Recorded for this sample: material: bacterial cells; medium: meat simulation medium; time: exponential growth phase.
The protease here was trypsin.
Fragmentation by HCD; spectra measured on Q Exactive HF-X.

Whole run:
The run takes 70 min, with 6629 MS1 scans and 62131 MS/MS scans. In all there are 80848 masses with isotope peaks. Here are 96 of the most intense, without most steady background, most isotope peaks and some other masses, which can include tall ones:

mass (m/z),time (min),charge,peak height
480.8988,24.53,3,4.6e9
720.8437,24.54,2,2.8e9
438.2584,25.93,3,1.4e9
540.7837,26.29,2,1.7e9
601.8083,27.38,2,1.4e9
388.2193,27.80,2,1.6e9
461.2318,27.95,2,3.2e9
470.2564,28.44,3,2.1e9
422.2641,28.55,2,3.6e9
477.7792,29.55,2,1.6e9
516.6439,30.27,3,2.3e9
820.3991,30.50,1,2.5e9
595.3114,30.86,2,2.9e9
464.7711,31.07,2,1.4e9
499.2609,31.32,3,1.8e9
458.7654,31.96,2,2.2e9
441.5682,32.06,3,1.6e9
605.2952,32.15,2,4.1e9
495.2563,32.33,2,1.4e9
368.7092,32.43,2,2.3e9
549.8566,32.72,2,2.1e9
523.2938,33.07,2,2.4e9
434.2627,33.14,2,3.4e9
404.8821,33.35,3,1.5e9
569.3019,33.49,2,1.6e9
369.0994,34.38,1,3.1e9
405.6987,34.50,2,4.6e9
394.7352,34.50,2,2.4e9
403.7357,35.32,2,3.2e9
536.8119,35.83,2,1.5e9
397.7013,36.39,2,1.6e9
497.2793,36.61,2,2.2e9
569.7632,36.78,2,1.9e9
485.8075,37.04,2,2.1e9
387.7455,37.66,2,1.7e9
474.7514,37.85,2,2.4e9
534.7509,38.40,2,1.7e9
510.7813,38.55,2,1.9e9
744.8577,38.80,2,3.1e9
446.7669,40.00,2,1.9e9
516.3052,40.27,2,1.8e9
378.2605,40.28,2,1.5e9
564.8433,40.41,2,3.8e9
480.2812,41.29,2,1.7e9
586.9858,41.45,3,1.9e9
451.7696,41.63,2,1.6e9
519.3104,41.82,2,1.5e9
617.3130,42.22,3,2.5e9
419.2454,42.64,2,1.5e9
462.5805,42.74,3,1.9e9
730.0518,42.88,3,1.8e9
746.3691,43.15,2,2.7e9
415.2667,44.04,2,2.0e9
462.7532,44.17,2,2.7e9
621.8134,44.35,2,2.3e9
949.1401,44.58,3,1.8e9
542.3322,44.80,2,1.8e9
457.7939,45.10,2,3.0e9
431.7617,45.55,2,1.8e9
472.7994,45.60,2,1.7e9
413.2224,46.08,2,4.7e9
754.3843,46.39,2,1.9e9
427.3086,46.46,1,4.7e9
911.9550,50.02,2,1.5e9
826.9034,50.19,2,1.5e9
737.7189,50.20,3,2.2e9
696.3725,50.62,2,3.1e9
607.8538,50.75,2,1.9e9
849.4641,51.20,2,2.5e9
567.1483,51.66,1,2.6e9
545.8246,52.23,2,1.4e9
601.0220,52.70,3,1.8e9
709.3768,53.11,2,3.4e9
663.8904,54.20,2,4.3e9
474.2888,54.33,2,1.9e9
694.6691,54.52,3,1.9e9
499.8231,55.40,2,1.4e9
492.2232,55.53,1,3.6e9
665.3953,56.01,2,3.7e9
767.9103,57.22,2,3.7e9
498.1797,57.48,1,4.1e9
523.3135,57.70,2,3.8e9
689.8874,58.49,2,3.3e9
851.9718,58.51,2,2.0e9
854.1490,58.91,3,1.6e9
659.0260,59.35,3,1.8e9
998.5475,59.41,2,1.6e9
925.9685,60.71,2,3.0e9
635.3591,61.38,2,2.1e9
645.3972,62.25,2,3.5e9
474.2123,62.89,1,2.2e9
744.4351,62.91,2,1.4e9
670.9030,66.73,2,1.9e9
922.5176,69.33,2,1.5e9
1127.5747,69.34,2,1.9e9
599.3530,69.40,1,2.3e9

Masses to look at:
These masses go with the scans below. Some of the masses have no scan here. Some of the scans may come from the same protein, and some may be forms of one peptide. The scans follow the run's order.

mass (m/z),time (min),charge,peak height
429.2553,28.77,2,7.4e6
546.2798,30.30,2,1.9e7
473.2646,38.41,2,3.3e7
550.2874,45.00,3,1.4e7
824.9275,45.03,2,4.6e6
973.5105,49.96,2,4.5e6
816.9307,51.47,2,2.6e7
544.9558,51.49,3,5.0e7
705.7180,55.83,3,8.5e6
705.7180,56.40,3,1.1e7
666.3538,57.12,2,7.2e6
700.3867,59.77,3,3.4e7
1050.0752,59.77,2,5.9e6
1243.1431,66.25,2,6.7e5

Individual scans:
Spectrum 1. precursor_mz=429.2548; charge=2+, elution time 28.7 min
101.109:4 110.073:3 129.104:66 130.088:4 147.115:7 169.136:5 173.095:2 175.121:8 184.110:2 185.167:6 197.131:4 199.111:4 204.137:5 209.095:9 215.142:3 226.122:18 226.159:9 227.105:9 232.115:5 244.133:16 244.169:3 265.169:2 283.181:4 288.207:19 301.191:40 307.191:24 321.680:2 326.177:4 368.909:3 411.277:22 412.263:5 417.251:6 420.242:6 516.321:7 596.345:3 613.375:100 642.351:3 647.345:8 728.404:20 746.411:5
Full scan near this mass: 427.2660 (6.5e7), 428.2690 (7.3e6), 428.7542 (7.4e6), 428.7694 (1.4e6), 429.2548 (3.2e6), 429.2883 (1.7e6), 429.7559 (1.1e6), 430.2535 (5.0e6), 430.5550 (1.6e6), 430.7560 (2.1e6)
Peak labels:
| m/z | ion |
|---|---|
| 101.11 | a(1) |
| 169.14 | int PV-28 |
| 175.12 | y(1) |
| 197.13 | int PV |
| 226.12 | b(2)-18 |
| 227.11 | b(2)-17 |
| 244.13 | b(2) |
| 288.21 | y(2) |
| 307.19 | y(5)^2+ |
| 326.18 | int PVE |
| 417.25 | y(3) |
| 420.24 | p-17^2+ |
| 516.32 | y(4) |
| 596.35 | y(5)-17 |
| 613.38 | y(5) |
| 728.40 | y(6) |
Best match: KDPVELR as its M+1 isotope - secure, 99%
Protein: Quaternary amine transport ATP-binding protein (RAK27_17090, A0AAW9JUZ1)

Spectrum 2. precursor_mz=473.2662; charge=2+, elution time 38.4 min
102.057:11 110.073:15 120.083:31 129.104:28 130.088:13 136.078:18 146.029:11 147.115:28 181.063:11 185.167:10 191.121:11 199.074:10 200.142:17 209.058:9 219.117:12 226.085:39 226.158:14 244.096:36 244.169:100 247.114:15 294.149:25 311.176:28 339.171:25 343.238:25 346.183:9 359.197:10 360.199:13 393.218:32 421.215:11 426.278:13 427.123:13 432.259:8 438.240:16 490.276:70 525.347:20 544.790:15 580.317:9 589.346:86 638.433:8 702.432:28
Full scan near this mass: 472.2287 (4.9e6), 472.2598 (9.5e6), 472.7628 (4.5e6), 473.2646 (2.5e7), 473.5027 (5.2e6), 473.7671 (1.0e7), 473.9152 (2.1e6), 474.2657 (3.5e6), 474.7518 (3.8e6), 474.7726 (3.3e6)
Peak labels:
| m/z | ion |
|---|---|
| 102.06 | a(1) |
| 129.10 | y(1)-18 |
| 130.09 | y(1)-17 |
| 147.12 | y(1) |
| 219.12 | int VM(ox)-28 |
| 226.09 | b(2)-18 |
| 226.16 | y(2)-18 |
| 244.10 | b(2) |
| 244.17 | y(2) |
| 247.11 | int VM(ox) |
| 339.17 | b(3)-18 |
| 343.24 | y(3) |
| 346.18 | int VM(ox)V |
| 360.20 | int IVM(ox) |
| 426.28 | y(4)-64 |
| 438.24 | b(4)-18 |
| 490.28 | y(4) |
| 525.35 | y(5)-64 |
| 589.35 | y(5) |
| 638.43 | y(6)-64 |
| 702.43 | y(6) |
Best match: ENIVM(ox)VPK - secure, 99%
Protein: Quaternary amine transport ATP-binding protein (RAK27_17090, A0AAW9JUZ1)

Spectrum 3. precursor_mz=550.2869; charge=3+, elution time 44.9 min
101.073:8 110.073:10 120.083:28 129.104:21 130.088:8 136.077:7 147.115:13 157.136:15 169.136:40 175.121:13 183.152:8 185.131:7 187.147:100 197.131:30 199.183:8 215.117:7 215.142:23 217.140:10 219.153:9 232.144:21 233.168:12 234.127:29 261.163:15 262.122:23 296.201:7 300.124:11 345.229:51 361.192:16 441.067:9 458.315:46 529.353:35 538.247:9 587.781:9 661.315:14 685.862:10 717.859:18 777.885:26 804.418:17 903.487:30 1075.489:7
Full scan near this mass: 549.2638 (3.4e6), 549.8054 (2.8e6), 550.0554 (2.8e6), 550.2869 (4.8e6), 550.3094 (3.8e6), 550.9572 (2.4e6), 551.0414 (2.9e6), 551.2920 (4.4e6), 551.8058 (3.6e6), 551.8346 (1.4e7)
Peak labels:
| m/z | ion |
|---|---|
| 110.07 | imm. H |
| 120.08 | imm. F |
| 129.10 | y(1)-18 |
| 130.09 | y(1)-17 |
| 147.12 | y(1) |
| 187.15 | a(2) |
| 197.13 | b(2)-18 |
| 215.14 | b(2) |
| 538.25 | y(9)^2+ |
| 587.78 | y(10)^2+ |
| 661.32 | y(11)^2+ |
| 685.86 | y(12)-64^2+ |
| 717.86 | y(12)^2+ |
| 1075.49 | y(9) |
Best match: TIIFVTHDM(ox)DEALK - probable, 90%
Protein: Quaternary amine transport ATP-binding protein (RAK27_17090, A0AAW9JUZ1)
Likely co-fragmented peptide: NFVEKPKPEDAPSDLAIIGR/4 at m/z 549.80, with y(1) 175.12, y(2) 232.14, b(2) 262.12, y(3) 345.23, b(3) 361.19, y(4) 458.32, y(5) 529.35

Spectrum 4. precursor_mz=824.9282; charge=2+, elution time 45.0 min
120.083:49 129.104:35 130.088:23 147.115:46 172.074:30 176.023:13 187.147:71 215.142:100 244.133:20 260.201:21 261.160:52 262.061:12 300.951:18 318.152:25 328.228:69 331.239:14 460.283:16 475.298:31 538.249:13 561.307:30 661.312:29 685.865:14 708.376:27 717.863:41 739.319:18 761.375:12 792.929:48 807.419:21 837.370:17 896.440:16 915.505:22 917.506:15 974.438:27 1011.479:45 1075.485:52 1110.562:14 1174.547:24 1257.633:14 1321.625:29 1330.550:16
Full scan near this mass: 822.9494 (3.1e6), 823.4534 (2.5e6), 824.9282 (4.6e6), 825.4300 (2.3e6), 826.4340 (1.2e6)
The same neutral mass as scan 3, in a different charge state and at about the same time. The peaks in common include that scan's b(2), y(1), y(9), y(9)^2+, y(11)^2+ and y(12)^2+.
Peak labels:
| m/z | ion |
|---|---|
| 120.08 | imm. F |
| 129.10 | y(1)-18 |
| 130.09 | y(1)-17 |
| 147.12 | y(1) |
| 187.15 | a(2) |
| 215.14 | b(2) |
| 260.20 | y(2) |
| 328.23 | b(3) |
| 331.24 | y(3) |
| 460.28 | y(4) |
| 475.30 | b(4) |
| 538.25 | y(9)^2+ |
| 661.31 | y(11)^2+ |
| 685.87 | y(12)-64^2+ |
| 717.86 | y(12)^2+ |
| 792.93 | p-64^2+ |
| 837.37 | y(7) |
| 974.44 | y(8) |
| 1075.49 | y(9) |
| 1110.56 | y(10)-64 |
| 1174.55 | y(10) |
| 1257.63 | y(11)-64 |
| 1321.63 | y(11) |
Best match: TIIFVTHDM(ox)DEALK - secure, 99%
Protein: Quaternary amine transport ATP-binding protein (RAK27_17090, A0AAW9JUZ1)

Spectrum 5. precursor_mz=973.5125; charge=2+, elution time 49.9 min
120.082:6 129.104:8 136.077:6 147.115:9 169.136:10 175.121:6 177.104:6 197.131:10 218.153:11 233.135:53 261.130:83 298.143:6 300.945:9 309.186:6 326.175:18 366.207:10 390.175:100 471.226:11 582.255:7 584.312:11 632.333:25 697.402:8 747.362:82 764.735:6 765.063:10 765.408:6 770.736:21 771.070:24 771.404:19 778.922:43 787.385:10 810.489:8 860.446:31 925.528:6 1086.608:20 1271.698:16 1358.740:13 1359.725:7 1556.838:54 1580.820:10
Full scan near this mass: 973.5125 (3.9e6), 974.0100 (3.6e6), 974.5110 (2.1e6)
Peak labels:
| m/z | ion |
|---|---|
| 129.10 | y(1)-18 |
| 147.12 | y(1) |
| 197.13 | b(2)-64 |
| 218.15 | y(2) |
| 233.14 | a(2) |
| 261.13 | b(2) |
| 326.18 | b(3)-64 |
| 390.18 | b(3) |
| 471.23 | int PTSGQ |
| 584.31 | int PTSGQI |
| 632.33 | y(6) |
| 747.36 | y(7) |
| 778.92 | y(15)^2+ |
| 860.45 | y(8) |
| 1271.70 | y(12) |
| 1358.74 | y(13) |
| 1556.84 | y(15) |
Best match: M(ox)IEPTSGQILIN(deam)GEDIAK - secure, 99%
Protein: Quaternary amine transport ATP-binding protein (RAK27_17090, A0AAW9JUZ1)

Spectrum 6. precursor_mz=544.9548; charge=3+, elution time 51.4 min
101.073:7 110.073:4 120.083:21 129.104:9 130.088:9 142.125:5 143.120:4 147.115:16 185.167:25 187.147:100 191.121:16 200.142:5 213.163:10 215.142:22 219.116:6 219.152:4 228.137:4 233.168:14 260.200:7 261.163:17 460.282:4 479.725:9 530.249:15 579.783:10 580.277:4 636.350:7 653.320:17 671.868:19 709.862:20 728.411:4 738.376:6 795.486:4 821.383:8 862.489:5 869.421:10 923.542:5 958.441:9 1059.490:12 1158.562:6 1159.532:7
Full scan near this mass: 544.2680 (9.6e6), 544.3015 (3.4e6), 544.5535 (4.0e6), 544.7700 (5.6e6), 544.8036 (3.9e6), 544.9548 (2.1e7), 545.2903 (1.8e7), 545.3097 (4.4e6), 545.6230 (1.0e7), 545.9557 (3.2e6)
Against scan 3, this peptide measures about 16.00 Da lighter. Shared peaks include scan 3's b(2) and y(1). Moved by the same mass, divided by the ion's charge: scan 3's y(9) to 1059.49, y(9)^2+ to 530.25, y(10)^2+ to 579.78, y(11)^2+ to 653.32, y(12)^2+ to 709.86.
Peak labels:
| m/z | ion |
|---|---|
| 110.07 | imm. H |
| 120.08 | imm. F |
| 129.10 | y(1)-18 |
| 130.09 | y(1)-17 |
| 147.12 | y(1) |
| 187.15 | a(2) |
| 215.14 | b(2) |
| 233.17 | int IF-28 |
| 260.20 | y(2) |
| 261.16 | int IF |
| 460.28 | y(4) |
| 479.73 | y(8)^2+ |
| 530.25 | y(9)^2+ |
| 579.78 | y(10)^2+ |
| 653.32 | y(11)^2+ |
| 709.86 | y(12)^2+ |
| 821.38 | y(7) |
| 958.44 | y(8) |
| 1059.49 | y(9) |
| 1158.56 | y(10) |
Best match: TIIFVTHDMDEALK - secure, 99%
Protein: Quaternary amine transport ATP-binding protein (RAK27_17090, A0AAW9JUZ1)

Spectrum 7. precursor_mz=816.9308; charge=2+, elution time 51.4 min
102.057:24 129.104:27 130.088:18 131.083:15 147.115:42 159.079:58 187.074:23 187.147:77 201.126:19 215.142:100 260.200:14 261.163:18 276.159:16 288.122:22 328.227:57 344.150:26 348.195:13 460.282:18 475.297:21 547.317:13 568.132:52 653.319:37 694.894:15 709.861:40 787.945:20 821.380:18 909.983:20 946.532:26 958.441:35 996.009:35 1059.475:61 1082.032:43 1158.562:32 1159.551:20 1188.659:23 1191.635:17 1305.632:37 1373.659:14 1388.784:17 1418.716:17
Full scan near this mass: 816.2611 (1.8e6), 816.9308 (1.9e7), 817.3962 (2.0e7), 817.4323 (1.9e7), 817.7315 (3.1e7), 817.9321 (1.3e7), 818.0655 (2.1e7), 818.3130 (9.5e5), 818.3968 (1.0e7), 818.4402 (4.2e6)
Same neutral mass as scan 6, at another charge and at about the same time. Recurring here: that scan's y(1), y(2), y(4), y(7), y(8), y(10), y(11)^2+ and y(12)^2+.
Peak labels:
| m/z | ion |
|---|---|
| 102.06 | imm. E |
| 129.10 | y(1)-18 |
| 130.09 | y(1)-17 |
| 147.12 | y(1) |
| 187.15 | a(2) |
| 201.13 | int VT |
| 215.14 | b(2) |
| 260.20 | y(2) |
| 261.16 | int IF |
| 328.23 | b(3) |
| 348.20 | int FVT |
| 460.28 | y(4) |
| 475.30 | b(4) |
| 653.32 | y(11)^2+ |
| 709.86 | y(12)^2+ |
| 821.38 | y(7) |
| 958.44 | y(8) |
| 1158.56 | y(10) |
| 1305.63 | y(11) |
| 1373.66 | b(12) |
| 1418.72 | y(12) |
Best match: TIIFVTHDMDEALK - secure, 99%
Protein: Quaternary amine transport ATP-binding protein (RAK27_17090, A0AAW9JUZ1)
Likely co-fragmented peptide: TGEGDGDDESVTVELGKVDSAIEK/3 at m/z 817.40, with b(2) 159.08, y(2) 276.16, b(3) 288.12, y(5) 547.32, y(9) 946.53, y(11) 1188.66, y(13) 1388.78

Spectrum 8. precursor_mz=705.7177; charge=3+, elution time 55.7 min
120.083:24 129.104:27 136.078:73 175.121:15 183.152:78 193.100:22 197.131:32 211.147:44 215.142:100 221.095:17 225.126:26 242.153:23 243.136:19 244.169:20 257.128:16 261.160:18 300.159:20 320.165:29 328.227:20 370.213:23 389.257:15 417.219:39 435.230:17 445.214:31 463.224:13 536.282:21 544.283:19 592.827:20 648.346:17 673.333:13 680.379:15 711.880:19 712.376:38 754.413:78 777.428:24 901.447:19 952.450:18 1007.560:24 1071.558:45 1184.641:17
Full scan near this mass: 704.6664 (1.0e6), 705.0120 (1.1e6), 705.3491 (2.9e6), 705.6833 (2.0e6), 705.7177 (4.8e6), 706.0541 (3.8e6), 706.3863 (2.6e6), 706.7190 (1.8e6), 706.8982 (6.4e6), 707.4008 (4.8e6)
Peak labels:
| m/z | ion |
|---|---|
| 136.08 | imm. Y |
| 175.12 | y(1) |
| 193.10 | int GY-28 |
| 215.14 | a(2) |
| 221.10 | int GY |
| 225.13 | b(2)-18 |
| 242.15 | int IQ |
| 243.14 | b(2) |
| 257.13 | int QQ |
| 300.16 | b(3) |
| 320.17 | int GYV |
| 370.21 | int IQQ |
| 389.26 | y(3) |
| 435.23 | a(4) |
| 445.21 | b(4)-18 |
| 463.22 | b(4) |
| 536.28 | y(9)^2+ |
| 544.28 | b(5)-18 |
| 592.83 | y(10)^2+ |
| 648.35 | y(11)-17^2+ |
| 711.88 | y(12)-18^2+ |
| 712.38 | y(12)-17^2+ |
| 754.41 | y(6) |
| 777.43 | y(13)^2+ |
| 901.45 | y(7) |
| 1007.56 | y(9)-64 |
| 1071.56 | y(9) |
| 1184.64 | y(10) |
Best match: EIGYVIQQIGLM(ox)PHMTIR - secure, 99%
Protein: Quaternary amine transport ATP-binding protein (RAK27_17090, A0AAW9JUZ1)

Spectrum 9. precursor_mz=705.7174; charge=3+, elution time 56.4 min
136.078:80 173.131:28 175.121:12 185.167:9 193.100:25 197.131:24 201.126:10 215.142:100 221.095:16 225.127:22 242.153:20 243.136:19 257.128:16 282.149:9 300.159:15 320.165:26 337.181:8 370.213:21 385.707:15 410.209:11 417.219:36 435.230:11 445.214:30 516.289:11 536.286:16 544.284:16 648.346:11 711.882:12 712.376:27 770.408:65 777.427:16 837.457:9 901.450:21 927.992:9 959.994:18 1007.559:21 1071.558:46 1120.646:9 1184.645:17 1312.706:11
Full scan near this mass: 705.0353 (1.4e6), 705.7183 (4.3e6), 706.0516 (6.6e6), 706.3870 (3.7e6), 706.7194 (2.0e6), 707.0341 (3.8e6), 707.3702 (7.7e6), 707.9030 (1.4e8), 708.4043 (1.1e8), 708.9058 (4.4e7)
Same precursor as scan 8. A modification may sit on another residue here, which would move the fragments between the two sites. Shared peaks include that scan's b(2), b(3), y(1), y(7), y(9), y(10) and y(13)^2+.
Peak labels:
| m/z | ion |
|---|---|
| 136.08 | imm. Y |
| 175.12 | y(1) |
| 193.10 | int GY-28 |
| 215.14 | a(2) |
| 221.10 | int GY |
| 225.13 | b(2)-18 |
| 242.15 | int IQ |
| 243.14 | b(2) |
| 257.13 | int QQ |
| 282.15 | b(3)-18 |
| 300.16 | b(3) |
| 320.17 | int GYV |
| 337.18 | y(5)^2+ |
| 370.21 | int IQQ |
| 385.71 | y(6)^2+ |
| 445.21 | b(4)-18 |
| 544.28 | b(5)-18 |
| 648.35 | y(11)-17^2+ |
| 711.88 | y(12)-18^2+ |
| 712.38 | y(12)-17^2+ |
| 770.41 | y(6) |
| 777.43 | y(13)^2+ |
| 837.46 | y(7)-64 |
| 901.45 | y(7) |
| 1007.56 | y(9)-64 |
| 1071.56 | y(9) |
| 1120.65 | y(10)-64 |
| 1184.65 | y(10) |
| 1312.71 | y(11) |
Best match: EIGYVIQQIGLMPHM(ox)TIR - secure, 99%
Protein: Quaternary amine transport ATP-binding protein (RAK27_17090, A0AAW9JUZ1)

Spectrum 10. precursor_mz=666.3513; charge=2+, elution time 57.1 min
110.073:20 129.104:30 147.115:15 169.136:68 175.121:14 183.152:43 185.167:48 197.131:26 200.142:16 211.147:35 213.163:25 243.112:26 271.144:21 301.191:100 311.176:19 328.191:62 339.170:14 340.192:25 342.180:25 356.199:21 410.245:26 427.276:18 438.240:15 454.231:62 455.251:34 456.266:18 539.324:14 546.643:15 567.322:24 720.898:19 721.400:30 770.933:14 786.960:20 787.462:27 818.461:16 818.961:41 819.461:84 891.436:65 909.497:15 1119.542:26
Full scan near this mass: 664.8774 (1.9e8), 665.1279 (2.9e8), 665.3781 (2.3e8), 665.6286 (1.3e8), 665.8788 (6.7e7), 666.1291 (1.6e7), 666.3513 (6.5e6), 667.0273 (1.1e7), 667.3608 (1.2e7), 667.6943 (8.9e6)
Peak labels:
| m/z | ion |
|---|---|
| 175.12 | y(1) |
| 185.17 | a(2) |
| 213.16 | b(2) |
| 328.19 | b(3) |
| 891.44 | y(7) |
| 1119.54 | y(9) |
Best match: LVDLPDEFLDR - probable, 90%
Protein: Quaternary amine transport ATP-binding protein (RAK27_17090, A0AAW9JUZ1)
Likely co-fragmented peptide: VGNALPLENIPVGTVIHNIEM(ox)KPGK/4 at m/z 664.88, with y(1) 147.12, b(3) 271.14, y(3) 301.19, b(4) 342.18, y(7) 818.46

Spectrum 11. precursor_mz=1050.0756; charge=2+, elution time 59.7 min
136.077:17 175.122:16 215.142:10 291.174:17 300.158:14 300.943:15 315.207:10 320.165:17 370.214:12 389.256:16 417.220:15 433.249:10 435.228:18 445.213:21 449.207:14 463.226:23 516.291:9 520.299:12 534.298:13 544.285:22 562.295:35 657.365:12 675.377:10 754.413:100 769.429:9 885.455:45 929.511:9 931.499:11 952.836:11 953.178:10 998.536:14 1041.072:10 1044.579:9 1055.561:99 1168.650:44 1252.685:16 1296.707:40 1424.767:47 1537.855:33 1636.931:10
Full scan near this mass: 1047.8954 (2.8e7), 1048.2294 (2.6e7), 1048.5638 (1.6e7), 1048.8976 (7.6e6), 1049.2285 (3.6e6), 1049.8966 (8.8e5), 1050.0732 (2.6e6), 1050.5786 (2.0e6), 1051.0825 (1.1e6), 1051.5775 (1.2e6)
Compared with scan 9, this peptide measures about 15.99 Da lighter. The peaks in common include scan 9's b(3) and y(1). Shifted by that mass: that scan's y(6) to 754.41, y(7) to 885.46, y(9) to 1055.56, y(10) to 1168.65, y(11) to 1296.71.
Peak labels:
| m/z | ion |
|---|---|
| 136.08 | imm. Y |
| 175.12 | y(1) |
| 215.14 | a(2) |
| 300.16 | b(3) |
| 320.17 | int GYV |
| 370.21 | int IQQ |
| 389.26 | y(3) |
| 433.25 | int IGYV |
| 435.23 | a(4) |
| 445.21 | b(4)-18 |
| 463.23 | b(4) |
| 520.30 | y(4) |
| 534.30 | a(5) |
| 544.29 | b(5)-18 |
| 562.30 | b(5) |
| 657.37 | b(6)-18 |
| 675.38 | b(6) |
| 754.41 | y(6) |
| 769.43 | y(13)^2+ |
| 885.46 | y(7) |
| 931.50 | b(8) |
| 998.54 | y(8) |
| 1041.07 | p-18^2+ |
| 1044.58 | b(9) |
| 1055.56 | y(9) |
| 1168.65 | y(10) |
| 1296.71 | y(11) |
| 1424.77 | y(12) |
| 1537.86 | y(13) |
| 1636.93 | y(14) |
Best match: EIGYVIQQIGLMPHMTIR - secure, 99%
Protein: Quaternary amine transport ATP-binding protein (RAK27_17090, A0AAW9JUZ1)

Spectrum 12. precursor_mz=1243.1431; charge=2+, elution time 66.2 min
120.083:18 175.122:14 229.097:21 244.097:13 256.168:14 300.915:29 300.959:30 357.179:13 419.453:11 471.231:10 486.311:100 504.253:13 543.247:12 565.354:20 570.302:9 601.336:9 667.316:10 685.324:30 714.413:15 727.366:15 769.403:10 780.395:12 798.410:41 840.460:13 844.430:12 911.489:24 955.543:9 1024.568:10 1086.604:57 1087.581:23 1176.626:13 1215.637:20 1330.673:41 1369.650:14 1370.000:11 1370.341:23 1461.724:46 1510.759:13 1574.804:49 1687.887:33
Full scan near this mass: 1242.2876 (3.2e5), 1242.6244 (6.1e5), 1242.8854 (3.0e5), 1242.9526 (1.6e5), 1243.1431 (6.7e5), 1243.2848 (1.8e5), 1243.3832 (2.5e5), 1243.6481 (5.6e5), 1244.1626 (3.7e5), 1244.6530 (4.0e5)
Peak labels:
| m/z | ion |
|---|---|
| 120.08 | imm. F |
| 175.12 | y(1) |
| 244.10 | int DQ |
| 256.17 | b(3) |
| 357.18 | int QDI |
| 486.31 | y(4) |
| 570.30 | b(6) |
| 601.34 | y(5) |
| 667.32 | b(7)-18 |
| 685.32 | b(7) |
| 714.41 | y(6) |
| 780.40 | b(8)-18 |
| 798.41 | b(8) |
| 844.43 | y(15)^2+ |
| 911.49 | b(9) |
| 1024.57 | b(10) |
| 1086.60 | y(10) |
| 1215.64 | y(11) |
| 1330.67 | y(12) |
| 1461.72 | y(13) |
| 1574.80 | y(14) |
| 1687.89 | y(15) |
Best match: ALAADQDIILMDEPFGALDPITR - probable, 90%
Protein: Quaternary amine transport ATP-binding protein (RAK27_17090, A0AAW9JUZ1)

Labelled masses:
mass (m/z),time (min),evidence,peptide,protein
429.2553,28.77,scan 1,KDPVELR as its M+1 isotope,Quaternary amine transport ATP-binding protein (A0AAW9JUZ1)
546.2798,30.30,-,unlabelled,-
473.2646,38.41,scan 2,ENIVM(ox)VPK,Quaternary amine transport ATP-binding protein (A0AAW9JUZ1)
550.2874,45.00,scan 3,TIIFVTHDM(ox)DEALK,Quaternary amine transport ATP-binding protein (A0AAW9JUZ1)
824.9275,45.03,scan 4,TIIFVTHDM(ox)DEALK,Quaternary amine transport ATP-binding protein (A0AAW9JUZ1)
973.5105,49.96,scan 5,M(ox)IEPTSGQILIN(deam)GEDIAK,Quaternary amine transport ATP-binding protein (A0AAW9JUZ1)
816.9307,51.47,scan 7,TIIFVTHDMDEALK,Quaternary amine transport ATP-binding protein (A0AAW9JUZ1)
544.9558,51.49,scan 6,TIIFVTHDMDEALK,Quaternary amine transport ATP-binding protein (A0AAW9JUZ1)
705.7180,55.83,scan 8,EIGYVIQQIGLM(ox)PHMTIR,Quaternary amine transport ATP-binding protein (A0AAW9JUZ1)
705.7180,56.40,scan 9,EIGYVIQQIGLMPHM(ox)TIR,Quaternary amine transport ATP-binding protein (A0AAW9JUZ1)
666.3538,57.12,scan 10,LVDLPDEFLDR,Quaternary amine transport ATP-binding protein (A0AAW9JUZ1)
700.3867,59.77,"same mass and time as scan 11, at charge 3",EIGYVIQQIGLMPHMTIR,Quaternary amine transport ATP-binding protein (A0AAW9JUZ1)
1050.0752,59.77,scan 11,EIGYVIQQIGLMPHMTIR,Quaternary amine transport ATP-binding protein (A0AAW9JUZ1)
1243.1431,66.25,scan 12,ALAADQDIILMDEPFGALDPITR,Quaternary amine transport ATP-binding protein (A0AAW9JUZ1)

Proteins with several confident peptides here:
- Scans 1, 2, 3, 4, 5, 6, 7, 8, 9, 10, 11 and 12: 7 peptides of Quaternary amine transport ATP-binding protein (RAK27_17090, A0AAW9JUZ1). These scans cover residues 51-75, 77-102, 121-131, 149-171 and 188-201 of its 395 residues.